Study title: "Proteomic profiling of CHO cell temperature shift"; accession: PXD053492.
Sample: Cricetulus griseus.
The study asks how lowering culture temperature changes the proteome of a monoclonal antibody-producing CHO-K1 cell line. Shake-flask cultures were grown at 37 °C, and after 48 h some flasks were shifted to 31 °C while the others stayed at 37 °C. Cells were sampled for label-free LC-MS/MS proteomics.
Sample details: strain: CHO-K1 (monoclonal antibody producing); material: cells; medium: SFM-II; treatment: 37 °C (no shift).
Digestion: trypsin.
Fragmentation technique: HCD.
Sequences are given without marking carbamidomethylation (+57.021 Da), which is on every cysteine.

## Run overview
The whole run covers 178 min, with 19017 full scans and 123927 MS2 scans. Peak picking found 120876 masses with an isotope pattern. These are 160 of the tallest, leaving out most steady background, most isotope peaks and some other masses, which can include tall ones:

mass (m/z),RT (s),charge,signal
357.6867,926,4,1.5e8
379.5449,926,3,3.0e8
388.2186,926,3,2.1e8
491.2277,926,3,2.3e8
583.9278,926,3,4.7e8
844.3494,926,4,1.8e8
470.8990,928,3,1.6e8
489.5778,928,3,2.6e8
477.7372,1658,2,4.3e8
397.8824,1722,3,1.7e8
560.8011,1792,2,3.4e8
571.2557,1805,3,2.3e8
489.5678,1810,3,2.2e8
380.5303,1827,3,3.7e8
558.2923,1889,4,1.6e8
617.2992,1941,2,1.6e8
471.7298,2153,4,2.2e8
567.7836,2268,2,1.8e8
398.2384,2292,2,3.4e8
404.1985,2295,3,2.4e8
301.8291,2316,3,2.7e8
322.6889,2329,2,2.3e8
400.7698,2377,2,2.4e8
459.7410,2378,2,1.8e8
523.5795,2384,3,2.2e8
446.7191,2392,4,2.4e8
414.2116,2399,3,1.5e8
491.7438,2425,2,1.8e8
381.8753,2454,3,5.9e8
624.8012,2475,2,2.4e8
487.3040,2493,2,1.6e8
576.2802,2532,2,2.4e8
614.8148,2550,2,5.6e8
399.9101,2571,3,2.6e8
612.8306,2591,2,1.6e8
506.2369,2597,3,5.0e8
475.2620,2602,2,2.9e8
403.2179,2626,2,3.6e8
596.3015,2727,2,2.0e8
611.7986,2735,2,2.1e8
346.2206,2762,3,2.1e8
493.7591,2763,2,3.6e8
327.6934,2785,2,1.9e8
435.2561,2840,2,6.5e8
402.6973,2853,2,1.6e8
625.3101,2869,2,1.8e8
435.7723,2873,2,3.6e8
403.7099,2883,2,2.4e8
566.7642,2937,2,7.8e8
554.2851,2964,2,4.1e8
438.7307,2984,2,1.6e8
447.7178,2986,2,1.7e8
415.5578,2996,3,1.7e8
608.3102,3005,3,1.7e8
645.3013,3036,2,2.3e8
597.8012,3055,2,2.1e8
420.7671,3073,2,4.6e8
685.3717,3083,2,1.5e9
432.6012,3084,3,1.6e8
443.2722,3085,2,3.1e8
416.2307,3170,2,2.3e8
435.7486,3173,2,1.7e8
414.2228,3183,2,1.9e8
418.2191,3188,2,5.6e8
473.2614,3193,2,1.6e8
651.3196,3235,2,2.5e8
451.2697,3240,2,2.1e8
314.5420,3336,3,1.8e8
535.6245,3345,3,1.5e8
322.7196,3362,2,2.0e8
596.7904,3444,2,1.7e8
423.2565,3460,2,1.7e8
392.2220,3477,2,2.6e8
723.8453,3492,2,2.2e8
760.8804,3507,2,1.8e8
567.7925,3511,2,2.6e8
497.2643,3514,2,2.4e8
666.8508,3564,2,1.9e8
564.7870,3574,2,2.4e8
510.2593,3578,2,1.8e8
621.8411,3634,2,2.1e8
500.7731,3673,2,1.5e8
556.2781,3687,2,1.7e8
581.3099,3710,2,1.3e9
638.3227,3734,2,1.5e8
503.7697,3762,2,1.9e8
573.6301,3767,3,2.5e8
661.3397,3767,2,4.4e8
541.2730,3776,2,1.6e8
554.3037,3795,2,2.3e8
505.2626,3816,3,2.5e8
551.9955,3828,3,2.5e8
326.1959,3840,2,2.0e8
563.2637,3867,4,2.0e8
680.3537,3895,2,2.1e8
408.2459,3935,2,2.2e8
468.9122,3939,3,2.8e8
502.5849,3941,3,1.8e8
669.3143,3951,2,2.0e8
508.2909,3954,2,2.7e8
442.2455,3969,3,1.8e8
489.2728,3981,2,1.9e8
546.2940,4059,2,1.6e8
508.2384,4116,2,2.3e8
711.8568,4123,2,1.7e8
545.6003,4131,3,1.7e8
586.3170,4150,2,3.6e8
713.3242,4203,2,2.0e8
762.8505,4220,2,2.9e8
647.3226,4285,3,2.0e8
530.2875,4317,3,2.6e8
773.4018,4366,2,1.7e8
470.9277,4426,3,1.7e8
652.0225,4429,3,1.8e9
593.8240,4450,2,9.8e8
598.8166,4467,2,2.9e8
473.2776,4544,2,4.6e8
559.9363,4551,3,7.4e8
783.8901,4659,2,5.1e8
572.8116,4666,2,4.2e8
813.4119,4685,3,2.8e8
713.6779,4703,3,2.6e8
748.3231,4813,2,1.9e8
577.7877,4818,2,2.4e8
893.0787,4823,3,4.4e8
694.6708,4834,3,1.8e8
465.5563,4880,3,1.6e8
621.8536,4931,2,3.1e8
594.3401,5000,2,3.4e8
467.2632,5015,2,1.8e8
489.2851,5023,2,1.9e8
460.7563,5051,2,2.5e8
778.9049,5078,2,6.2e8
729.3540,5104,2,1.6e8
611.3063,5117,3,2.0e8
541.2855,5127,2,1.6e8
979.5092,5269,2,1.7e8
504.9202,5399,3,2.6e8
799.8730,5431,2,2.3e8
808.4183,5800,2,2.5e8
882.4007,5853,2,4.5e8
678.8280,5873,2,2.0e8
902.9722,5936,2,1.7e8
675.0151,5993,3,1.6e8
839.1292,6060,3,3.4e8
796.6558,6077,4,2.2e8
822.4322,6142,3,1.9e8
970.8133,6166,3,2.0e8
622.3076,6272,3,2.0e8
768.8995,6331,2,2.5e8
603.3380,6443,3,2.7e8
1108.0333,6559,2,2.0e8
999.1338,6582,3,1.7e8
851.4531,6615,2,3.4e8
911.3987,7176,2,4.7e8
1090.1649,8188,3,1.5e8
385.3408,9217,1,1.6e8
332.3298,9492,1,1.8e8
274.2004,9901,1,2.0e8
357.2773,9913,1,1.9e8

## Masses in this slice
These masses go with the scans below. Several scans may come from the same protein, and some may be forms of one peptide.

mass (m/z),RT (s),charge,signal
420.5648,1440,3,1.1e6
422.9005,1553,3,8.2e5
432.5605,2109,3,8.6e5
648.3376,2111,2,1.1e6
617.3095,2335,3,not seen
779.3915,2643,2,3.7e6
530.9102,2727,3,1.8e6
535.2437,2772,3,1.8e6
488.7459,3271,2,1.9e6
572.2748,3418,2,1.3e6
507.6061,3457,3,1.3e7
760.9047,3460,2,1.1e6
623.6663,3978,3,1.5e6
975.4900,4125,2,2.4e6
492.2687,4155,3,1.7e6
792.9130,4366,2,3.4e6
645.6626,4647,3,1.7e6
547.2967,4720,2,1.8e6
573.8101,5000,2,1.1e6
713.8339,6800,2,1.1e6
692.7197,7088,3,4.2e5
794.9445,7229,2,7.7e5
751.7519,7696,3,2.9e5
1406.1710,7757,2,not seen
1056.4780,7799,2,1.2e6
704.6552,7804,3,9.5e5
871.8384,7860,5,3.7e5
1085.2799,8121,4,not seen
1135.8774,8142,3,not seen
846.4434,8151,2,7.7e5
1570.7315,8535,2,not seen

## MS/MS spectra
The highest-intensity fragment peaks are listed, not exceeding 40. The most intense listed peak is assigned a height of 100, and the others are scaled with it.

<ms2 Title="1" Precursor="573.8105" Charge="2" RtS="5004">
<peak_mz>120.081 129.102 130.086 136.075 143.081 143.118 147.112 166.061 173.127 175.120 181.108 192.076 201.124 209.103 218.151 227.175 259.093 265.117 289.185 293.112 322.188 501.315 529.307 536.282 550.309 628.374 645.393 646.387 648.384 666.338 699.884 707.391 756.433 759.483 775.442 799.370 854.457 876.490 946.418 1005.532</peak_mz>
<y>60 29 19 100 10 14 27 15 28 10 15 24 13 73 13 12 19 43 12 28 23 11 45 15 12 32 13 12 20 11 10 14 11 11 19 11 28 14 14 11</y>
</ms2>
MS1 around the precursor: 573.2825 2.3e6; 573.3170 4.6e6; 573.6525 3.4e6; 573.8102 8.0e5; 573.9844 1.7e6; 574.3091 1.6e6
Labelled peaks: 175.120 is y1 | 529.307 is y5 | 628.374 is y6 | 775.442 is y7 | 259.093 is b2 | 120.081 is Imm-F
Proposed peptides: {"EELFVGSLPR": 0.99}
Protein: NOC4 like (Noc4l, A0A8C2QD60)

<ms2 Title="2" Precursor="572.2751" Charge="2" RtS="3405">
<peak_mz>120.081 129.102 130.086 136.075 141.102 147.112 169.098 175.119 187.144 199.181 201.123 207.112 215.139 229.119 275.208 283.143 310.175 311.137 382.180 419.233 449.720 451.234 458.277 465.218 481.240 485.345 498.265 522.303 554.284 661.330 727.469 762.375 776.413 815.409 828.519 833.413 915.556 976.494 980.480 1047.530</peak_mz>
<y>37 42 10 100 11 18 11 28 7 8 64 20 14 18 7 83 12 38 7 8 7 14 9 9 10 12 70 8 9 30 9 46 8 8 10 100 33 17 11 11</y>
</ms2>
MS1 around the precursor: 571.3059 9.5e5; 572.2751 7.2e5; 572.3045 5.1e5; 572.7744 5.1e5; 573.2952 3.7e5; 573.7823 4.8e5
Labelled peaks: 175.119 is y1 | 498.265 is y4 | 661.330 is y5 | 762.375 is y6 | 833.413 is y7 | 980.480 is y8 | 311.137 is b2 | 382.180 is b3 | 481.240 is y4-NH3 | 815.409 is y7-H2O | 465.218 is b4-H2O | 283.143 is a2 | 120.081 is Imm-F | 136.075 is Imm-Y
Proposed peptides: {"YFATYPPER": 0.99}
Protein: 2'-deoxynucleoside 5'-phosphate N-hydrolase 1 (Dnph1, G3HYT5)

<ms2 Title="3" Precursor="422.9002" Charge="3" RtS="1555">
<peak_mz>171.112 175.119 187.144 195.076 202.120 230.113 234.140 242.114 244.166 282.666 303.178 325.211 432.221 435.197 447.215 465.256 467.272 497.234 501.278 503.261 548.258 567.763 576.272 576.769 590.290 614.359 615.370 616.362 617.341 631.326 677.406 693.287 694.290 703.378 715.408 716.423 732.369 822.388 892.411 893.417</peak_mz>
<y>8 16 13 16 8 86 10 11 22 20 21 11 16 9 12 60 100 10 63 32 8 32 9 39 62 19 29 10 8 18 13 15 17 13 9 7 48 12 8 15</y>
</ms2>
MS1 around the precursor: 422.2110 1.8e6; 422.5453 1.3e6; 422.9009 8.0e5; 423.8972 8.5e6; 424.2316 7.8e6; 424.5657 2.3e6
Labelled peaks: 175.119 is y1 | 303.178 is y2 | 432.221 is y3 | 503.261 is y4 | 590.290 is y5 | 703.378 is y6 | 467.272 is b5 | 234.140 is b5++ | 282.666 is b6++ | 677.406 is b7
Proposed peptides: {"AARPAPLSAEQR": 0.99}
Protein: Endonuclease domain containing 1 (Endod1, A0A061I7Y2)

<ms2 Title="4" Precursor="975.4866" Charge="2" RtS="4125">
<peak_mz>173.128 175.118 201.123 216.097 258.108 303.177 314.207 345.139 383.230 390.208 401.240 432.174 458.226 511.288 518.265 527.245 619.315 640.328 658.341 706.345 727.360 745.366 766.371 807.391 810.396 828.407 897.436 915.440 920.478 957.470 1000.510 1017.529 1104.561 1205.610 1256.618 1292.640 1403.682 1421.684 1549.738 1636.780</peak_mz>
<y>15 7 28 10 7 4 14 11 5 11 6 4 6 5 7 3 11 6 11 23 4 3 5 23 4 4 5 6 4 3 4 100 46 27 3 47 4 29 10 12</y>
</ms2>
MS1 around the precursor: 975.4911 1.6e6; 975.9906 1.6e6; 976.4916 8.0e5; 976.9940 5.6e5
Labelled peaks: 175.118 is y1 | 303.177 is y2 | 390.208 is y3 | 518.265 is y4 | 619.315 is y5 | 706.345 is y6 | 807.391 is y7 | 920.478 is y8 | 1017.529 is y9 | 1104.561 is y10 | 1205.610 is y11 | 1292.640 is y12 | 1421.684 is y13 | 1549.738 is y14 | 1636.780 is y15 | 201.123 is b2 | 314.207 is b3 | 401.240 is b4 | 658.341 is b6 | 745.366 is b7 | 1000.510 is y9-NH3 | 1403.682 is y13-H2O | 766.371 is y14-H2O++ | 383.230 is b4-H2O | 511.288 is b5-H2O | 640.328 is b6-H2O | 727.360 is b7-H2O | 828.407 is b8-H2O | 915.440 is b9-H2O | 173.128 is a2 | 216.097 is SQ internal | 258.108 is QE internal | 345.139 is SQE internal | 432.174 is SQES internal | 458.226 is LSQE internal
Proposed peptides: {"SLLSQESTSPLTSTQSQR": 0.99}
Protein: Endonuclease domain containing 1 (Endod1, A0A061I7Y2)

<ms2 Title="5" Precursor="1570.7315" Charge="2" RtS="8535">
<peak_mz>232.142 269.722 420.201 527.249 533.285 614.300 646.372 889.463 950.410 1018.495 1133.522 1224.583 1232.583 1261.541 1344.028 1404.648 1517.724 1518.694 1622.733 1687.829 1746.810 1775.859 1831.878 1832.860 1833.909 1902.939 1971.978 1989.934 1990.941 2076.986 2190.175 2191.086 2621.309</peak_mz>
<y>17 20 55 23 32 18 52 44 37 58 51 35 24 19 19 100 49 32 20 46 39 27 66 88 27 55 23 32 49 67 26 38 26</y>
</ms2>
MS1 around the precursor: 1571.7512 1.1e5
Labelled peaks: 232.142 is y2 | 420.201 is y4 | 533.285 is y5 | 646.372 is y6 | 889.463 is y9 | 1018.495 is y10 | 1133.522 is y11 | 1232.583 is y12 | 1404.648 is y14 | 1517.724 is y15 | 1687.829 is y17 | 1831.878 is y19 | 1902.939 is y20 | 1989.934 is y21 | 2076.986 is y22 | 1224.583 is y25++ | 950.410 is b8 | 1622.733 is b16 | 527.249 is b5-H2O | 1775.859 is b18-NH3 | 1990.941 is y21 M+1
Proposed peptides: {"NTESLFEELSSAGSGLIGDVDEGADLLGMGR isolated at M+1": 0.99}
Protein: C-Jun-amino-terminal kinase-interacting protein 4 (Spag9, A0A9J7G9G2)

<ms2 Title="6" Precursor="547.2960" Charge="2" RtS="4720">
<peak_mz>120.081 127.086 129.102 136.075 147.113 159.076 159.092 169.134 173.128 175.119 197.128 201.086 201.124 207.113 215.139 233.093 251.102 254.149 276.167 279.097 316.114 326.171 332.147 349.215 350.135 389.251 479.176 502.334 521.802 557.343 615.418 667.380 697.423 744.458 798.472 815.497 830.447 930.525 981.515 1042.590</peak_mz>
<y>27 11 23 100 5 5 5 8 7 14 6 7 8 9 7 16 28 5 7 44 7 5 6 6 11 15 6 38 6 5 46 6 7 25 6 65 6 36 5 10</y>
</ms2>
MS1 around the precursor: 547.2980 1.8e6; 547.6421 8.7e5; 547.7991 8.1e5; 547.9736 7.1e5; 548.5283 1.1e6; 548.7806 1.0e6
Labelled peaks: 175.119 is y1 | 276.167 is y2 | 389.251 is y3 | 502.334 is y4 | 615.418 is y5 | 744.458 is y6 | 815.497 is y7 | 930.525 is y8 | 279.097 is b2 | 350.135 is b3 | 479.176 is b4 | 798.472 is y7-NH3 | 251.102 is a2 | 197.128 is LT-H2O internal | 201.086 is AE internal | 215.139 is LT internal | 316.114 is DAE internal | 136.075 is Imm-Y
Proposed peptides: {"YDAEILLTR": 0.99}
Protein: Chloride channel CLIC-like protein 1 (Clcc1, A0A9J7FA35)

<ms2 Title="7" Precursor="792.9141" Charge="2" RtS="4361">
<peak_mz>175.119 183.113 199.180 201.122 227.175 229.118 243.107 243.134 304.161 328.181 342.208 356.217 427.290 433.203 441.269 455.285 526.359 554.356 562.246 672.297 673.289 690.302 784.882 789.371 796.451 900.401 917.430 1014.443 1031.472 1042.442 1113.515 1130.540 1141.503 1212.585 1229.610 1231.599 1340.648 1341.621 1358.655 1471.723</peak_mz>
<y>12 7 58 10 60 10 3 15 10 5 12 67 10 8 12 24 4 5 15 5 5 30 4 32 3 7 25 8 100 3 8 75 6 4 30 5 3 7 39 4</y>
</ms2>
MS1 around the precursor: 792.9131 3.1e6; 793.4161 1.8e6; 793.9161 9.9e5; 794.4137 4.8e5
Labelled peaks: 175.119 is y1 | 304.161 is y2 | 433.203 is y3 | 562.246 is y4 | 690.302 is y5 | 789.371 is y6 | 917.430 is y7 | 1031.472 is y8 | 1130.540 is y9 | 1229.610 is y10 | 1358.655 is y11 | 1471.723 is y12 | 227.175 is b2 | 356.217 is b3 | 455.285 is b4 | 554.356 is b5 | 796.451 is b7 | 672.297 is y5-H2O | 900.401 is y7-NH3 | 1014.443 is y8-NH3 | 1113.515 is y9-NH3 | 1212.585 is y10-NH3 | 1340.648 is y11-H2O | 1341.621 is y11-NH3 | 199.180 is a2 | 427.290 is a4 | 526.359 is a5 | 201.122 is EV-CO internal | 229.118 is EV internal | 243.107 is NQ internal | 243.134 is LE internal | 441.269 is LEVV internal
Proposed peptides: {"ILEVVNQVQEEER": 0.99}
Protein: Endonuclease domain containing 1 (Endod1, A0A061I7Y2)

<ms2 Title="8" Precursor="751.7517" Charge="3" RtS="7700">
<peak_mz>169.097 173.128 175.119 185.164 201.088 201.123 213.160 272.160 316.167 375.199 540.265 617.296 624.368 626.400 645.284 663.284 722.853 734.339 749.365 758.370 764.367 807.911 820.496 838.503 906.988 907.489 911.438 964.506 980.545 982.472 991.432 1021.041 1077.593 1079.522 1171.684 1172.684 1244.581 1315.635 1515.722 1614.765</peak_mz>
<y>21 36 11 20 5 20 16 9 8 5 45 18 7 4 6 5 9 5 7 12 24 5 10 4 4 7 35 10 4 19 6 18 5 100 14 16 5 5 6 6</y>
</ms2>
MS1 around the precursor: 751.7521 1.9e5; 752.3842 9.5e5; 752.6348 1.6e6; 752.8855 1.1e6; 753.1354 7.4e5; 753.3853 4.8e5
Labelled peaks: 175.119 is y1 | 626.400 is y5 | 1171.684 is y10 | 906.988 is y15++ | 964.506 is y16++ | 1021.041 is y17++ | 1077.593 is y18++ | 213.160 is b2 | 185.164 is a2 | 907.489 is y15++ M+1 | 1172.684 is y10 M+1
Proposed peptides: {"VLLDFLDQ(deam)HPISFTPLIQR": 0.80}
Protein: Importin-11 (Ipo11, A0A8C2LVK9), if the peptide is right

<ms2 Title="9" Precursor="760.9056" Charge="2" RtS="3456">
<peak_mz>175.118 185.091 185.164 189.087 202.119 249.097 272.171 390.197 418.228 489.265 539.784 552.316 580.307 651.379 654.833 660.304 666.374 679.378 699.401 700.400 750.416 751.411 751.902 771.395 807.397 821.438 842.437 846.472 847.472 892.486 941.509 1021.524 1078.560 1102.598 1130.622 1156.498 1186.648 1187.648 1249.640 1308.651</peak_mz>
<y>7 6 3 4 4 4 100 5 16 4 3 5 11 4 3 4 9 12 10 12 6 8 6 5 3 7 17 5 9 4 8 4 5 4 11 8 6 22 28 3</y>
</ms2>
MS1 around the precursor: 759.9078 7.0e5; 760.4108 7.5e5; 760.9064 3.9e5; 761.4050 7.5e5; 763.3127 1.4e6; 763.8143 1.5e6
Labelled peaks: 175.118 is y1 | 272.171 is y2 | 771.395 is y7 | 842.437 is y8 | 941.509 is y9 | 1078.560 is y10 | 539.784 is y10++ | 1308.651 is y12 | 654.833 is y12++ | 580.307 is b5 | 679.378 is b6 | 750.416 is b7 | 821.438 is b8 | 892.486 is b9 | 1021.524 is b10 | 1249.640 is b12 | 185.164 is a2 | 552.316 is a5 | 651.379 is a6 | 751.902 is precursor-H2O++
Proposed peptides: {"VLTEHVAAAELDPR": 0.99}
Protein: 2'-deoxynucleoside 5'-phosphate N-hydrolase 1 (Dnph1, G3HYT5)

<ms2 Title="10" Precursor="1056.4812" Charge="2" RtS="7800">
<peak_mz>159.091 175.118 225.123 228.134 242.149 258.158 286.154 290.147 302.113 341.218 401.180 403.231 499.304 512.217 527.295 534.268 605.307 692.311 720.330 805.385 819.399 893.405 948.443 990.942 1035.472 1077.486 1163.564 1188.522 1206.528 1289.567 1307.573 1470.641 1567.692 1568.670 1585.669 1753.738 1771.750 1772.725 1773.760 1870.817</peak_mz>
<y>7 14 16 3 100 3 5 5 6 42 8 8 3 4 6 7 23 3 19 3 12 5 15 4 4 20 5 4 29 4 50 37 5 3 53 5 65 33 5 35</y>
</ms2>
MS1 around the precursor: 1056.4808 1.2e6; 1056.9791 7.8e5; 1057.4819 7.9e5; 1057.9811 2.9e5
Labelled peaks: 175.118 is y1 | 290.147 is y2 | 403.231 is y3 | 534.268 is y4 | 605.307 is y5 | 720.330 is y6 | 819.399 is y7 | 948.443 is y8 | 1077.486 is y9 | 1206.528 is y10 | 1307.573 is y11 | 1470.641 is y12 | 1585.669 is y13 | 1771.750 is y14 | 1870.817 is y15 | 242.149 is b2 | 341.218 is b3 | 527.295 is b4 | 805.385 is b6 | 1035.472 is b8 | 1188.522 is y10-H2O | 1289.567 is y11-H2O | 1753.738 is y14-H2O | 990.942 is y16-H2O++ | 225.123 is b2-NH3 | 499.304 is a4 | 228.134 is QV internal | 258.158 is VW-CO internal | 286.154 is VW internal | 302.113 is WD internal | 401.180 is VWD internal | 159.091 is Imm-W
Proposed peptides: {"IQVWDYTEEEVDAMLDR": 0.99}
Protein: 2'-deoxynucleoside 5'-phosphate N-hydrolase 1 (Dnph1, G3HYT5)

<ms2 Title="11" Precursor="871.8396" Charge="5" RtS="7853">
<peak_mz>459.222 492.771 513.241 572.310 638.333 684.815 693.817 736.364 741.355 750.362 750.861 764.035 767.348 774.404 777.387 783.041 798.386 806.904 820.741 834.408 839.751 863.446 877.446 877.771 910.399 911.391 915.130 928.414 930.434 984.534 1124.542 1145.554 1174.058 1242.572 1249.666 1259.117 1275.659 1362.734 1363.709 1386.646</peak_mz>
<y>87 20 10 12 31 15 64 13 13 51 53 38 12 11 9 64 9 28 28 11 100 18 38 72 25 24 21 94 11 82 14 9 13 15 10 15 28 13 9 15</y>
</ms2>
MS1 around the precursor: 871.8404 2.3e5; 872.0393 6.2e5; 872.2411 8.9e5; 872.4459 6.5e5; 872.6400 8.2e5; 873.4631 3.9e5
Labelled peaks: 774.404 is y6 | 984.534 is y8 | 492.771 is y8++ | 1275.659 is y11 | 638.333 is y11++ | 1145.554 is y20++ | 764.035 is y20+++ | 1174.058 is y21++ | 783.041 is y21+++ | 820.741 is y22+++ | 1259.117 is y23++ | 839.751 is y23+++ | 877.446 is y24+++ | 915.130 is y25+++ | 928.414 is b8 | 513.241 is b9++ | 1124.542 is b10 | 1386.646 is b12 | 693.817 is b12++ | 750.362 is b13++ | 806.904 is b14++ | 863.446 is b15++ | 1363.709 is y25-NH3++ | 910.399 is b8-H2O | 911.391 is b8-NH3 | 684.815 is b12-H2O++ | 741.355 is b13-H2O++ | 798.386 is b14-NH3++ | 459.222 is PVFD internal | 572.310 is PVFDL internal | 750.861 is b13++ M+1
Proposed peptides: {"QAFHEDTVPVFDLLILGIGPDGHTCSLFPGHPLLQEQEK": 0.90}
Protein: 6-phosphogluconolactonase (Pgls, A0A3L7IEA9)

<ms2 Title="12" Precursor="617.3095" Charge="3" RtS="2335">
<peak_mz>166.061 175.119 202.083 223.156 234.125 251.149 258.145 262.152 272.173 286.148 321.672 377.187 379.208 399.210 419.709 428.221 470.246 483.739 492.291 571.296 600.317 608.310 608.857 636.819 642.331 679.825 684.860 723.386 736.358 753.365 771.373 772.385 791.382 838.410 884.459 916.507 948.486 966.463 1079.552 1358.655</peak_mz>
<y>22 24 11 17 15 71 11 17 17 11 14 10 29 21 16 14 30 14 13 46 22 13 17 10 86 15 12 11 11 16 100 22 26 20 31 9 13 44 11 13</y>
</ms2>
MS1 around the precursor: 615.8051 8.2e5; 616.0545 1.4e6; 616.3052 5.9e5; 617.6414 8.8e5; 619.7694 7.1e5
Labelled peaks: 175.119 is y1 | 262.152 is y2 | 399.210 is y3 | 470.246 is y4 | 571.296 is y5 | 286.148 is y5++ | 642.331 is y6 | 321.672 is y6++ | 771.373 is y7 | 884.459 is y8 | 1358.655 is y13 | 679.825 is y13++ | 736.358 is y14++ | 251.149 is b2 | 379.208 is b3 | 492.291 is b4 | 723.386 is b7 | 838.410 is b8 | 419.709 is b8++ | 966.463 is b9 | 483.739 is b9++ | 1079.552 is b10 | 753.365 is y7-H2O | 377.187 is y7-H2O++ | 791.382 is y15-H2O++ | 223.156 is a2 | 258.145 is LSG internal
Proposed peptides: {"LHQLSGSDQLEATAHSR": 0.99}
Protein: C-Jun-amino-terminal kinase-interacting protein 4 (Spag9, A0A9J7G9G2)

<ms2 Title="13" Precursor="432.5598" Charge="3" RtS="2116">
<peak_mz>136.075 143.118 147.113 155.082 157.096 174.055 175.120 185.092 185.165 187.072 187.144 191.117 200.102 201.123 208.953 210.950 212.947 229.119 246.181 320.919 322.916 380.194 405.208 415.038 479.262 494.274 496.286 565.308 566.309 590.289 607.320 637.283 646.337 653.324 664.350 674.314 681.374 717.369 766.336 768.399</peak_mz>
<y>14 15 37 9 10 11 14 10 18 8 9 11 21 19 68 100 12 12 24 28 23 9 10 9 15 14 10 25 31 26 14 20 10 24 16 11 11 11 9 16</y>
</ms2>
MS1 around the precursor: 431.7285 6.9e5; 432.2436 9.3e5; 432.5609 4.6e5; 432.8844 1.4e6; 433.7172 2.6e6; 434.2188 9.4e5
Labelled peaks: 175.120 is y1 | 405.208 is y3 | 590.289 is y5 | 380.194 is b3 | 479.262 is b4 | 607.320 is b5
Proposed peptides: {"HIEVQVGQETR": 0.90}
Protein: C-Jun-amino-terminal kinase-interacting protein 4 (Spag9, A0A9J7G9G2)

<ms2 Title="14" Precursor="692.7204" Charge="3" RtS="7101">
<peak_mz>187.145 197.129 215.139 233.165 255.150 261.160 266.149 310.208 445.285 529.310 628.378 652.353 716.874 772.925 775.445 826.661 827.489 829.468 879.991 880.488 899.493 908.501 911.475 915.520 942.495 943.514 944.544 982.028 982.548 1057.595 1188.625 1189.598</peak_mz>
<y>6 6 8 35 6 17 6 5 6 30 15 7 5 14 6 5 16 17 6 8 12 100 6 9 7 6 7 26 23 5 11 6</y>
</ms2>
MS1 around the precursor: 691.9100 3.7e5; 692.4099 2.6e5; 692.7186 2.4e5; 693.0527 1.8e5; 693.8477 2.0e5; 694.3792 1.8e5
Compared with scan 1, the neutral mass is about 929.53 Da heavier. The peaks in common include that scan's y5, y6 and y7. Moved by the same mass: scan 1's b2 to 1188.625 (b10 here).
Labelled peaks: 529.310 is y5 | 628.378 is y6 | 775.445 is y7 | 772.925 is y13++ | 829.468 is y14++ | 879.991 is y15++ | 908.501 is y16++ | 982.028 is y17++ | 261.160 is b2 | 1188.625 is b10 | 899.493 is y16-H2O++ | 233.165 is a2 | 187.145 is TL-CO internal | 197.129 is TL-H2O internal | 215.139 is TL internal | 880.488 is y15++ M+1
Proposed peptides: {"LFGTLLEREELFVGSLPR": 0.99}
Protein: NOC4 like (Noc4l, A0A8C2QD60)

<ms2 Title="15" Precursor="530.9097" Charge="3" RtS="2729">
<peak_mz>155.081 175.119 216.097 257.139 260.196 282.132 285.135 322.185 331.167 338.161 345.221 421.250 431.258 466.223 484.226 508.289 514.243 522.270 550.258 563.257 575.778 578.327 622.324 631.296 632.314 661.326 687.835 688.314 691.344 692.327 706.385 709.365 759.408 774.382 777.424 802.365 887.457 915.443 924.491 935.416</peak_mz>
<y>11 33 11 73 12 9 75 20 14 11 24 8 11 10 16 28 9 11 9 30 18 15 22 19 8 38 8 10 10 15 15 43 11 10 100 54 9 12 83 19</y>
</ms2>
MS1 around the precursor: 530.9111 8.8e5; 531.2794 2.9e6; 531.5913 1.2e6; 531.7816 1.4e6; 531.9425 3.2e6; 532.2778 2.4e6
Labelled peaks: 175.119 is y1 | 322.185 is y2 | 421.250 is y3 | 508.289 is y4 | 622.324 is y5 | 709.365 is y6 | 691.344 is y6-H2O | 692.327 is y6-NH3
Proposed peptides: {"MKDYESQSNSVFR": 0.99}
Protein: Chloride channel CLIC-like protein 1 (Clcc1, A0A9J7FA35)

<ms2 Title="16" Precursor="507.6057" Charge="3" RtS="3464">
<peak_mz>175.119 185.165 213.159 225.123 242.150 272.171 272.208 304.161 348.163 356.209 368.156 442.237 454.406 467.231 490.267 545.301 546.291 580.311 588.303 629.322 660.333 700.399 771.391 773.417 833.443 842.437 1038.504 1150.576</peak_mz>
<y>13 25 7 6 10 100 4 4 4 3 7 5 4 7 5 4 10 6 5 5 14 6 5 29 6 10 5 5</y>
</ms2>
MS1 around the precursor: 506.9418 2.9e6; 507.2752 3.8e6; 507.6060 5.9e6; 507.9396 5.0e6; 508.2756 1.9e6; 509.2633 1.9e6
The same neutral mass as scan 9, in a different charge state and at about the same time. Shared peaks include scan 9's b5, y1, y2, y7 and y8.
Labelled peaks: 175.119 is y1 | 272.171 is y2 | 629.322 is y5 | 771.391 is y7 | 842.437 is y8 | 213.159 is b2 | 580.311 is b5 | 185.165 is a2 | 242.150 is VAA internal | 368.156 is TEH internal
Proposed peptides: {"VLTEHVAAAELDPR": 0.99}
Protein: 2'-deoxynucleoside 5'-phosphate N-hydrolase 1 (Dnph1, G3HYT5)

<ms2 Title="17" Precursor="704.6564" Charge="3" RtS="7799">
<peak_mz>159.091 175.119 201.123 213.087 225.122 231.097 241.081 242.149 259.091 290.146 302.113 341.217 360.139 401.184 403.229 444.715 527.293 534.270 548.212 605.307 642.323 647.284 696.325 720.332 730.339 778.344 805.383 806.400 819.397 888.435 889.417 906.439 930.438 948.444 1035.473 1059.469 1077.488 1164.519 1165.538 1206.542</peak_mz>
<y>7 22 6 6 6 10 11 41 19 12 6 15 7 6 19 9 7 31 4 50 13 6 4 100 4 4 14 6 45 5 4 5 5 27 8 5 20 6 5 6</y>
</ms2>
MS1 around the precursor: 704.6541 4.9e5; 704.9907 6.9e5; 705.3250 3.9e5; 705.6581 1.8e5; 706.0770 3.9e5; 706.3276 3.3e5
Same neutral mass as scan 10, at another charge and at about the same time. The peaks in common include scan 10's y2, y3, y4, y5, y6, y7, y8 and y9.
Labelled peaks: 175.119 is y1 | 290.146 is y2 | 403.229 is y3 | 534.270 is y4 | 605.307 is y5 | 720.332 is y6 | 819.397 is y7 | 948.444 is y8 | 1077.488 is y9 | 242.149 is b2 | 341.217 is b3 | 527.293 is b4 | 642.323 is b5 | 805.383 is b6 | 906.439 is b7 | 1035.473 is b8 | 1164.519 is b9 | 930.438 is y8-H2O | 1059.469 is y9-H2O | 225.122 is b2-NH3 | 213.087 is TE-H2O internal | 231.097 is TE internal | 241.081 is EE-H2O internal | 259.091 is EE internal | 302.113 is WD internal | 360.139 is TEE internal | 401.184 is VWD internal | 159.091 is Imm-W
Proposed peptides: {"IQVWDYTEEEVDAMLDR": 0.99}
Protein: 2'-deoxynucleoside 5'-phosphate N-hydrolase 1 (Dnph1, G3HYT5)

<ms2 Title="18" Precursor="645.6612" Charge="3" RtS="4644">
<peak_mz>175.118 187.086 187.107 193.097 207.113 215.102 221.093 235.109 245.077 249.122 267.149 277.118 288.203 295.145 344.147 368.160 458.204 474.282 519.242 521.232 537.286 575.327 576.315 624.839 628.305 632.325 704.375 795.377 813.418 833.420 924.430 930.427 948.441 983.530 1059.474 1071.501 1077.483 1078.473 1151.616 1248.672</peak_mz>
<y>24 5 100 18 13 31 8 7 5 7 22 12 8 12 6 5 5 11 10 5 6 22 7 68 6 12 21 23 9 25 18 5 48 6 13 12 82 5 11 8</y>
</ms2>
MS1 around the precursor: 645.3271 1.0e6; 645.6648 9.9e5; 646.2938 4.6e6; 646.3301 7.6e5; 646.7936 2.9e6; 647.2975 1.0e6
Labelled peaks: 175.118 is y1 | 813.418 is y7 | 983.530 is y9 | 1151.616 is y11 | 576.315 is y11++ | 1248.672 is y12 | 624.839 is y12++ | 295.145 is b2 | 458.204 is b3 | 267.149 is a2
Proposed peptides: {"FFYAGTPPAGLATETHVR": 0.90}
Protein: Endonuclease domain containing 1 (Endod1, A0A061I7Y2)
Likely co-fragmented peptide: GYFEYIEENK (2+, m/z 646.29): 221.093 is b2 | 368.160 is b3 | 519.242 is y4 | 632.325 is y5 | 924.430 is y7 | 1071.501 is y8

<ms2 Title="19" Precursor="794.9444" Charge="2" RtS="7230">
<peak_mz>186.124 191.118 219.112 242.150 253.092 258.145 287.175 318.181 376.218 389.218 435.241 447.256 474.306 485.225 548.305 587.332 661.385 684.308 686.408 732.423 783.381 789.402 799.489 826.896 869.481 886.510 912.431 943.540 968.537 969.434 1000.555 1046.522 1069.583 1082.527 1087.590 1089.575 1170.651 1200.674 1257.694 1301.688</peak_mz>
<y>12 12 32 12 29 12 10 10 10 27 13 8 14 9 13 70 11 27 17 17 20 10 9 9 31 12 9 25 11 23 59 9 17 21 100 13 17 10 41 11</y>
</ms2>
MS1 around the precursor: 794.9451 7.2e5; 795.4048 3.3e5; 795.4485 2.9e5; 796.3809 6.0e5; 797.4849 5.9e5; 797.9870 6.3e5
Labelled peaks: 587.332 is y5 | 686.408 is y6 | 799.489 is y7 | 886.510 is y8 | 943.540 is y9 | 1000.555 is y10 | 1087.590 is y11 | 1200.674 is y12 | 1257.694 is y13 | 219.112 is b2 | 389.218 is b4 | 869.481 is y8-NH3 | 435.241 is y8-NH3++ | 1069.583 is y11-H2O | 191.118 is a2 | 242.150 is ALG internal | 258.145 is GLS internal
Proposed peptides: {"FALGLSGGSLVPMLAR": 0.99}
Protein: 6-phosphogluconolactonase (Pgls, A0A3L7IEA9)

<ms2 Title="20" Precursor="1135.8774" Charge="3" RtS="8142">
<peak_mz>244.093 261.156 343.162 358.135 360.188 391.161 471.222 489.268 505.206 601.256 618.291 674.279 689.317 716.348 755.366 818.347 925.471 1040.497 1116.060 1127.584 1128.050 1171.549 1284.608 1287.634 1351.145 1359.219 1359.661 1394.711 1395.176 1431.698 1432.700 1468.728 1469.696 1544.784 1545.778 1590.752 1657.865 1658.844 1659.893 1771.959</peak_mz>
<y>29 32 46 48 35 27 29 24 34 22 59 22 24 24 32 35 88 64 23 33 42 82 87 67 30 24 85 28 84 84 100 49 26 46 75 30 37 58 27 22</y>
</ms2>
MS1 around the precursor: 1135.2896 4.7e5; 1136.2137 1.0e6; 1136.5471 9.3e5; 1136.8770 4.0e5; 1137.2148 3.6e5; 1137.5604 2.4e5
Labelled peaks: 261.156 is y2 | 489.268 is y4 | 755.366 is y6 | 925.471 is y8 | 1040.497 is y9 | 1171.549 is y10 | 1431.698 is y12 | 716.348 is y12++ | 1544.784 is y13 | 1657.865 is y14 | 343.162 is b3 | 471.222 is b4 | 618.291 is b5 | 689.317 is b6 | 601.256 is b5-NH3 | 244.093 is DQ internal | 358.135 is NDQ internal | 391.161 is DQF internal | 505.206 is NDQF internal | 1432.700 is y12 M+1 | 1545.778 is y13 M+1
Proposed peptides: {"INDQFAGSSQQDSQELLLFLMDGLHEDLNK": 0.90}
Protein: Ubiquitin carboxyl-terminal hydrolase 8 (Usp8, G3H049)

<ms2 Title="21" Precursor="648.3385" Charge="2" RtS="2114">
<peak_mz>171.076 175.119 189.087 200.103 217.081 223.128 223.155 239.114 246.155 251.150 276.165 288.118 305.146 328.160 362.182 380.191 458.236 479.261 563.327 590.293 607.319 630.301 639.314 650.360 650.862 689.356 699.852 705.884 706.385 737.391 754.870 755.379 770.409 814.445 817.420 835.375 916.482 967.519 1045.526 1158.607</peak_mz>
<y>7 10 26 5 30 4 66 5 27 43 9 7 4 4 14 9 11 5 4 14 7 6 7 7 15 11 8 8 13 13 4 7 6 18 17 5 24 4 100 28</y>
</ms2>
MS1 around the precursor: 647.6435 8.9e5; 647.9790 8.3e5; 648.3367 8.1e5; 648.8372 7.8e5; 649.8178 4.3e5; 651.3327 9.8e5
Same neutral mass as scan 13, in a different charge state and at about the same time. Shared peaks include scan 13's b3, b4, b5, y1 and y5.
Labelled peaks: 175.119 is y1 | 276.165 is y2 | 590.293 is y5 | 689.356 is y6 | 817.420 is y7 | 916.482 is y8 | 1045.526 is y9 | 1158.607 is y10 | 251.150 is b2 | 380.191 is b3 | 479.261 is b4 | 607.319 is b5 | 706.385 is b6 | 362.182 is b3-H2O | 223.155 is a2
Proposed peptides: {"HIEVQVGQETR": 0.99}
Protein: C-Jun-amino-terminal kinase-interacting protein 4 (Spag9, A0A9J7G9G2)

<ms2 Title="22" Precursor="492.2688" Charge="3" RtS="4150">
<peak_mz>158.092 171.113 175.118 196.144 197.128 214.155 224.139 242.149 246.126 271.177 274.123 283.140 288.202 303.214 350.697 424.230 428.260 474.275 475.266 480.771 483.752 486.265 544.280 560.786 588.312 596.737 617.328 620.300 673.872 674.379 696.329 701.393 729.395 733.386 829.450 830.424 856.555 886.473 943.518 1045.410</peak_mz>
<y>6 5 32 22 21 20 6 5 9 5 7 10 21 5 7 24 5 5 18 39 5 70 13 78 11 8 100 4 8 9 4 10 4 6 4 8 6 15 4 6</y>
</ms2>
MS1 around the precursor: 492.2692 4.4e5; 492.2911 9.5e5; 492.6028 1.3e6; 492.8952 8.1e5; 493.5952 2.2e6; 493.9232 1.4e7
Labelled peaks: 175.118 is y1 | 544.280 is y5 | 350.697 is y6++ | 424.230 is y7++ | 480.771 is y8++ | 560.786 is y9++ | 617.328 is y10++ | 673.872 is y11++ | 242.149 is b2 | 158.092 is y1-NH3 | 830.424 is y7-NH3 | 224.139 is b2-H2O | 214.155 is a2 | 486.265 is precursor-H2O+++ | 246.126 is LC-CO internal | 274.123 is LC internal | 674.379 is y11++ M+1
Proposed peptides: {"QILCLFRPQSGR": 0.99}
Protein: 2'-deoxynucleoside 5'-phosphate N-hydrolase 1 (Dnph1, G3HYT5)

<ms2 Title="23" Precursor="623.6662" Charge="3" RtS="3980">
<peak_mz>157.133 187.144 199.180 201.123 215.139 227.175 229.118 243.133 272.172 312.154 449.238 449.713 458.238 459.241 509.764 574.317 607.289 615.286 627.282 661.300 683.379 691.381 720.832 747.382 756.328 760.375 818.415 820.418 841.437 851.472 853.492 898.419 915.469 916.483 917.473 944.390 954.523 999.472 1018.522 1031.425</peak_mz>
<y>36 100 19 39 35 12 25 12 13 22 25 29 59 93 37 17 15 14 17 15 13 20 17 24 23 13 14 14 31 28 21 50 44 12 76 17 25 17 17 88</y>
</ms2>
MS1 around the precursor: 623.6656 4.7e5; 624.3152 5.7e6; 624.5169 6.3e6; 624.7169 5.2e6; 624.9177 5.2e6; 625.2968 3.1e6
Labelled peaks: 272.172 is y2 | 747.382 is y6 | 818.415 is y7 | 915.469 is y8 | 458.238 is y8++ | 227.175 is b2 | 841.437 is b8 | 954.523 is b9 | 683.379 is y6-CH4SO | 851.472 is y8-CH4SO | 449.238 is y8-H2O++ | 199.180 is a2
Proposed peptides: {"ILQDKDGALPATM(ox)VQPR": 0.90}
Protein: 6-phosphogluconolactonase (Pgls, A0A3L7IEA9)
Likely co-fragmented peptide: ALSDHHVYLEGTLLKPNMVTPGHACTQK (5+, m/z 624.32): 607.289 is y5 | 661.300 is b6 | 760.375 is b7 | 898.419 is y8

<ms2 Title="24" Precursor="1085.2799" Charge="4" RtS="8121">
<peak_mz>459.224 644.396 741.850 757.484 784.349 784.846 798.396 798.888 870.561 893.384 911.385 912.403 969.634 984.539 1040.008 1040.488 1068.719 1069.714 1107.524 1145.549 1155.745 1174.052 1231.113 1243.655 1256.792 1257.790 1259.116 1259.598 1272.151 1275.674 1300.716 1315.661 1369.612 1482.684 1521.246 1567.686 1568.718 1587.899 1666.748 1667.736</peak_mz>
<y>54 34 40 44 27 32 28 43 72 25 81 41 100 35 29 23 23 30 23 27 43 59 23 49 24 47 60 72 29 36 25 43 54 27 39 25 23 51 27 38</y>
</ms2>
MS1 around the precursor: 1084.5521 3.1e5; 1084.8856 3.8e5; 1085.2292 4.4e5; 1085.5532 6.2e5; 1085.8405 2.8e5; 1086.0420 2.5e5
Against scan 11, this peptide measures about 17.07 Da lighter. Recurring here: scan 11's y8, y11, y20++, y21++ and y23++.
Labelled peaks: 984.539 is y8 | 1275.674 is y11 | 1145.549 is y20++ | 1174.052 is y21++ | 1259.116 is y23++ | 1315.661 is y24++ | 911.385 is b8 | 1107.524 is b10 | 1369.612 is b12 | 1482.684 is b13 | 741.850 is b13++ | 798.396 is b14++ | 893.384 is b8-H2O | 459.224 is PVFD internal
Proposed peptides: {"(pyro)-QAFHEDTVPVFDLLILGIGPDGHTCSLFPGHPLLQEQEK": 0.90}
Protein: 6-phosphogluconolactonase (Pgls, A0A3L7IEA9)

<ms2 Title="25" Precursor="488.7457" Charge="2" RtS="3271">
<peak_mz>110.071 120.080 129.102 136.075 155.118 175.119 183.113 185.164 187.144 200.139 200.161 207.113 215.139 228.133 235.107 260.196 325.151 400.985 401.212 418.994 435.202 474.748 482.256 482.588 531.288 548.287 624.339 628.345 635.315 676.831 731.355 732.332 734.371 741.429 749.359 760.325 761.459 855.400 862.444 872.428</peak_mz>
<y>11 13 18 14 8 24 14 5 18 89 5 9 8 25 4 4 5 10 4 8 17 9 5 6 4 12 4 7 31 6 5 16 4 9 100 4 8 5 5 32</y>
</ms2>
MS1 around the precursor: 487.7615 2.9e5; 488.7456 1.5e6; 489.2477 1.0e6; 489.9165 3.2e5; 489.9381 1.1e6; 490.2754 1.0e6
Labelled peaks: 175.119 is y1 | 435.202 is y3 | 548.287 is y4 | 635.315 is y5 | 749.359 is y6 | 862.444 is y7 | 228.133 is b2 | 731.355 is y6-H2O | 732.332 is y6-NH3 | 325.151 is b3-NH3 | 200.139 is a2
Proposed peptides: {"NLNSLMER": 0.99}
Protein: Endonuclease domain containing 1 (Endod1, A0A061I7Y2)

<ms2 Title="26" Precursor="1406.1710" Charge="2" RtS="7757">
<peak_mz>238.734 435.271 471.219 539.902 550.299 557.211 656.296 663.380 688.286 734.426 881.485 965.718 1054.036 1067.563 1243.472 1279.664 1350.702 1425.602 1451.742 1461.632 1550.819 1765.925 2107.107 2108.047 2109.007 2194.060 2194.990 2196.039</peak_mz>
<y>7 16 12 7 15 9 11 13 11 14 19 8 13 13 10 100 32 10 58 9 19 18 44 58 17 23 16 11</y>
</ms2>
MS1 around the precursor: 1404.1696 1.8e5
Labelled peaks: 435.271 is y3 | 550.299 is y4 | 663.380 is y5 | 734.426 is y6 | 881.485 is y7 | 1279.664 is y11 | 1350.702 is y12 | 1451.742 is y13 | 1550.819 is y14 | 1765.925 is y16 | 2194.060 is y20 | 1461.632 is b14 | 471.219 is b5-H2O | 688.286 is b7-NH3
Proposed peptides: {"NSSSLESPEDSQVTAPDSVFALDFLR": 0.90}
Protein: Surfeit locus protein 6 (Surf6, A0A9J7GA44)

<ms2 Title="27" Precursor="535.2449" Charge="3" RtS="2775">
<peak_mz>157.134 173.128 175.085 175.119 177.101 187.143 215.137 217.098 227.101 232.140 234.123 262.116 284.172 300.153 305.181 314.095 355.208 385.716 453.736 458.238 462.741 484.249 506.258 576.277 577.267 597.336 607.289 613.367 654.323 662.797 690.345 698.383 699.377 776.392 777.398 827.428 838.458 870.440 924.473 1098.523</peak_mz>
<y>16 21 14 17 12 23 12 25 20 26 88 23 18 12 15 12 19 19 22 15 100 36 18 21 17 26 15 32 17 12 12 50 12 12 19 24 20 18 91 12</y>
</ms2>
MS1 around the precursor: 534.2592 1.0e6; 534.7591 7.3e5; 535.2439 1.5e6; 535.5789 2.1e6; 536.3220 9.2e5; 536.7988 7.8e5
Labelled peaks: 284.172 is y2 | 355.208 is y3 | 484.249 is y4 | 597.336 is y5 | 698.383 is y6 | 827.428 is y7 | 924.473 is y8 | 462.741 is y8++ | 506.258 is y9++ | 607.289 is y11++ | 262.116 is b2 | 453.736 is y8-H2O++ | 662.797 is y12-H2O++ | 234.123 is a2 | 187.143 is TI-CO internal | 215.137 is TI internal | 227.101 is PE internal
Proposed peptides: {"NFEDSSPETIEAHK": 0.99}
Protein: Importin-11 (Ipo11, A0A8C2LVK9)

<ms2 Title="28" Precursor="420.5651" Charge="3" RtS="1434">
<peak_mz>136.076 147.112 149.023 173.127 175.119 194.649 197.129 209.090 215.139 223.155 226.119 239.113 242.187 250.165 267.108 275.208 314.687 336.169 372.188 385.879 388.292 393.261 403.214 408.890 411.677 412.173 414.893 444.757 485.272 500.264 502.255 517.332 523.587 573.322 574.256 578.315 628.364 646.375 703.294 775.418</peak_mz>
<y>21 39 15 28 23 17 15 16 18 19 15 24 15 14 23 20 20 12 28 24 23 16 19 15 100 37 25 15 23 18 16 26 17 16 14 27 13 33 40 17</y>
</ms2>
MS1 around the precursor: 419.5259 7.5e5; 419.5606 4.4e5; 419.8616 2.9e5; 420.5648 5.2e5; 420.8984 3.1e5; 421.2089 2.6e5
Labelled peaks: 147.112 is y1 | 275.208 is y2 | 388.292 is y3 | 194.649 is y3++ | 517.332 is y4 | 646.375 is y5 | 775.418 is y6 | 444.757 is y7++ | 573.322 is y9++ | 372.188 is b3 | 485.272 is b4 | 250.165 is y4-H2O++ | 628.364 is y5-H2O | 314.687 is y5-H2O++ | 500.264 is y8-H2O++ | 226.119 is b2-NH3 | 414.893 is precursor-NH3+++
Proposed peptides: {"NKELEEELKK": 0.99}
Protein: C-Jun-amino-terminal kinase-interacting protein 4 (Spag9, A0A9J7G9G2)

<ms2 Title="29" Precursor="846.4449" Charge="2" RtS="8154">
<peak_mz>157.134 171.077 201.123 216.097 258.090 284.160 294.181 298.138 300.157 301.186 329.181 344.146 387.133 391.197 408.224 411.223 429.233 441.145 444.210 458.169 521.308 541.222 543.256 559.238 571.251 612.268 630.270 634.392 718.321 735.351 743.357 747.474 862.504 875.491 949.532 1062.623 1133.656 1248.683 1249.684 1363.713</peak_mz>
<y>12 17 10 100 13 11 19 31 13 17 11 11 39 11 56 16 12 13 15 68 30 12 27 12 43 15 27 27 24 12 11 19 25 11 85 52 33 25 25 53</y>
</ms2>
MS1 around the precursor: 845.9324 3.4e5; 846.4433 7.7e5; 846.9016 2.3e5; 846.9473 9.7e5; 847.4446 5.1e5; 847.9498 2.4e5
Labelled peaks: 294.181 is y2 | 408.224 is y3 | 521.308 is y4 | 634.392 is y5 | 747.474 is y6 | 862.504 is y7 | 949.532 is y8 | 1062.623 is y9 | 1133.656 is y10 | 1248.683 is y11 | 1363.713 is y12 | 216.097 is b3 | 329.181 is b4 | 444.210 is b5 | 559.238 is b6 | 630.270 is b7 | 743.357 is b8 | 391.197 is y3-NH3 | 541.222 is b6-H2O | 612.268 is b7-H2O | 301.186 is a4 | 201.123 is LS internal | 300.157 is ALD internal | 344.146 is LDD internal | 429.233 is LSDI internal | 1249.684 is y11 M+1
Proposed peptides: {"SGALDDALSDILINFK": 0.99}
Protein: Chloride channel CLIC-like protein 1 (Clcc1, A0A9J7FA35)

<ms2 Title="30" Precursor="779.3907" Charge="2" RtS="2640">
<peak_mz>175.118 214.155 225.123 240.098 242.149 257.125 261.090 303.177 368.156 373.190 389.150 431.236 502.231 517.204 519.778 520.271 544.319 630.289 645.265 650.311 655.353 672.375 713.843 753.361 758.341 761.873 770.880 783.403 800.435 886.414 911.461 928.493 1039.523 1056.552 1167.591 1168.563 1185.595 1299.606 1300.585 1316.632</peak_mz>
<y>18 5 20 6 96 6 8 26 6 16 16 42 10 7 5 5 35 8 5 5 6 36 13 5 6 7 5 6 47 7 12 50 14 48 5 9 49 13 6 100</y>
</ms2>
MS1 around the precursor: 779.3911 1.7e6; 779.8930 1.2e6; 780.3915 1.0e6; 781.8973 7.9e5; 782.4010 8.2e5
Labelled peaks: 175.118 is y1 | 303.177 is y2 | 431.236 is y3 | 544.319 is y4 | 672.375 is y5 | 800.435 is y6 | 928.493 is y7 | 1056.552 is y8 | 1185.595 is y9 | 1316.632 is y10 | 242.149 is b2 | 373.190 is b3 | 502.231 is b4 | 630.289 is b5 | 758.341 is b6 | 886.414 is b7 | 655.353 is y5-NH3 | 783.403 is y6-NH3 | 911.461 is y7-NH3 | 1039.523 is y8-NH3 | 520.271 is y8-NH3++ | 1167.591 is y9-H2O | 1168.563 is y9-NH3 | 1299.606 is y10-NH3 | 650.311 is y10-NH3++ | 713.843 is y11-H2O++ | 225.123 is b2-NH3 | 214.155 is a2 | 770.880 is precursor-NH3++ | 257.125 is QQ internal | 261.090 is ME internal | 389.150 is QME internal | 517.204 is QMEQ internal
Proposed peptides: {"LQMEQQQQLQQR": 0.99}
Protein: Mitochondrial import receptor subunit TOM22 homolog (Tomm22, A0A3L7I2K8)

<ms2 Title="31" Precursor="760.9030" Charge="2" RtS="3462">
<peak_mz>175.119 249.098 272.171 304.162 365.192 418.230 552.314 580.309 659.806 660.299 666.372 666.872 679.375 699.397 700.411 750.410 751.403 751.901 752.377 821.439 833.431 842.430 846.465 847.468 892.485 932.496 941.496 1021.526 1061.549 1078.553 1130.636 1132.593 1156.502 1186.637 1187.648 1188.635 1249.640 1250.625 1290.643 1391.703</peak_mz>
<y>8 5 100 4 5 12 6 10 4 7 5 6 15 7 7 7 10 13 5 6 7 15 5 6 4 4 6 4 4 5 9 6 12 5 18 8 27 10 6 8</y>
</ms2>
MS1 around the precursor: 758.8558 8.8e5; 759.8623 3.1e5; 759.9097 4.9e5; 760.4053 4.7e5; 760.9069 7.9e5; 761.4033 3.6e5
The same neutral mass as scan 16, in a different charge state and at about the same time. Shared peaks include scan 16's b5, y1, y2 and y8.
Labelled peaks: 175.119 is y1 | 272.171 is y2 | 842.430 is y8 | 941.496 is y9 | 1078.553 is y10 | 580.309 is b5 | 679.375 is b6 | 750.410 is b7 | 821.439 is b8 | 892.485 is b9 | 1021.526 is b10 | 1249.640 is b12 | 1061.549 is y10-NH3 | 1290.643 is y12-H2O | 552.314 is a5 | 751.901 is precursor-H2O++
Proposed peptides: {"VLTEHVAAAELDPR": 0.99}
Protein: 2'-deoxynucleoside 5'-phosphate N-hydrolase 1 (Dnph1, G3HYT5)

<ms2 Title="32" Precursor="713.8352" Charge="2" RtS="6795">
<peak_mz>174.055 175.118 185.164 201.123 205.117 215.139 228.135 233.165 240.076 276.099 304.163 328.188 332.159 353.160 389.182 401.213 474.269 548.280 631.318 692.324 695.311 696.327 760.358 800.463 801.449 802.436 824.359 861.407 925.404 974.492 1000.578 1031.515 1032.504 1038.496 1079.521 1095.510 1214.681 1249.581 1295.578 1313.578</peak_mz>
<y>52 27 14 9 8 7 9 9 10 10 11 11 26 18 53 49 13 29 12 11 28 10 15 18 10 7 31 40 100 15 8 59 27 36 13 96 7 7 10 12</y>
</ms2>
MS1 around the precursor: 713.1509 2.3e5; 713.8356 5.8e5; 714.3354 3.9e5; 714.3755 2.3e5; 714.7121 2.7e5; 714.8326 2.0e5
Labelled peaks: 175.118 is y1 | 304.163 is y2 | 401.213 is y3 | 548.280 is y4 | 695.311 is y5 | 824.359 is y6 | 925.404 is y7 | 1038.496 is y8 | 1095.510 is y9 | 1313.578 is y10 | 332.159 is b2 | 389.182 is b3 | 631.318 is y5-CH4SO | 760.358 is y6-CH4SO | 861.407 is y7-CH4SO | 974.492 is y8-CH4SO | 1031.515 is y9-CH4SO | 1249.581 is y10-CH4SO | 1295.578 is y10-H2O | 215.139 is LT internal | 276.099 is W(diox)G internal
Proposed peptides: {"LW(diox)GLTEM(ox)FPER": 0.90}
Protein: Mitochondrial import receptor subunit TOM22 homolog (Tomm22, A0A3L7I2K8)

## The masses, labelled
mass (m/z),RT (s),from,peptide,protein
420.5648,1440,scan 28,NKELEEELKK,Spag9
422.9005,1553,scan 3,AARPAPLSAEQR,Endod1
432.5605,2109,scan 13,HIEVQVGQETR,Spag9
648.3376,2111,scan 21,HIEVQVGQETR,Spag9
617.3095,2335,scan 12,LHQLSGSDQLEATAHSR,Spag9
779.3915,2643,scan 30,LQMEQQQQLQQR,Tomm22
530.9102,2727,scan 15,MKDYESQSNSVFR,Clcc1
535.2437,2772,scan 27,NFEDSSPETIEAHK,Ipo11
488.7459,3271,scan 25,NLNSLMER,Endod1
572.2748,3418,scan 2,YFATYPPER,Dnph1
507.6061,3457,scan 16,VLTEHVAAAELDPR,Dnph1
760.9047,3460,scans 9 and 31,VLTEHVAAAELDPR,Dnph1
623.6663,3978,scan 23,ILQDKDGALPATM(ox)VQPR,Pgls
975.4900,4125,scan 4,SLLSQESTSPLTSTQSQR,Endod1
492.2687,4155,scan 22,QILCLFRPQSGR,Dnph1
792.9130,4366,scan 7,ILEVVNQVQEEER,Endod1
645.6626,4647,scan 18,FFYAGTPPAGLATETHVR,Endod1
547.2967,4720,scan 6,YDAEILLTR,Clcc1
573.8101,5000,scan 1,EELFVGSLPR,Noc4l
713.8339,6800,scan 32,LW(diox)GLTEM(ox)FPER,Tomm22
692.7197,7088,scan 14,LFGTLLEREELFVGSLPR,Noc4l
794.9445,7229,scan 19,FALGLSGGSLVPMLAR,Pgls
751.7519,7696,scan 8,VLLDFLDQ(deam)HPISFTPLIQR (uncertain),"Ipo11, if the peptide is right"
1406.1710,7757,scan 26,NSSSLESPEDSQVTAPDSVFALDFLR,Surf6
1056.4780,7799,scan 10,IQVWDYTEEEVDAMLDR,Dnph1
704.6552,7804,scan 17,IQVWDYTEEEVDAMLDR,Dnph1
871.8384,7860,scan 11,QAFHEDTVPVFDLLILGIGPDGHTCSLFPGHPLLQEQEK,Pgls
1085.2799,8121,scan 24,(pyro)-QAFHEDTVPVFDLLILGIGPDGHTCSLFPGHPLLQEQEK,Pgls
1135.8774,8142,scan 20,INDQFAGSSQQDSQELLLFLMDGLHEDLNK,Usp8
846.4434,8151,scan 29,SGALDDALSDILINFK,Clcc1
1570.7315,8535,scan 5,NTESLFEELSSAGSGLIGDVDEGADLLGMGR isolated at M+1,Spag9

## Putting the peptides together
- Scans 1 and 14: 2 peptides of NOC4 like (Noc4l, A0A8C2QD60). These scans cover residues 56-73 of its 516 residues.
- Scans 2, 9, 10, 16, 17, 22 and 31: 4 peptides of 2'-deoxynucleoside 5'-phosphate N-hydrolase 1 (Dnph1, G3HYT5). These scans cover residues 41-54, 103-114 and 129-154 of its 163 residues.
- Scans 3, 4, 7, 18 and 25: 5 peptides of Endonuclease domain containing 1 (Endod1, A0A061I7Y2). These scans cover residues 37-54, 83-94, 177-184 and 282-312 of its 500 residues.
- Scans 5, 12, 13, 21 and 28: 4 peptides of C-Jun-amino-terminal kinase-interacting protein 4 (Spag9, A0A9J7G9G2). These scans cover residues 179-195, 316-326, 378-408 and 466-475 of its 1334 residues.
- Scans 6, 15 and 29: 3 peptides of Chloride channel CLIC-like protein 1 (Clcc1, A0A9J7FA35). These scans cover residues 118-130, 155-163 and 180-195 of its 575 residues.
- Scans 11, 19, 23 and 24: 3 peptides of 6-phosphogluconolactonase (Pgls, A0A3L7IEA9). These scans cover residues 41-56, 132-170 and 215-231 of its 257 residues.
- Scans 30 and 32: 2 peptides of Mitochondrial import receptor subunit TOM22 homolog (Tomm22, A0A3L7I2K8). These scans cover residues 48-58 and 106-117 of its 142 residues.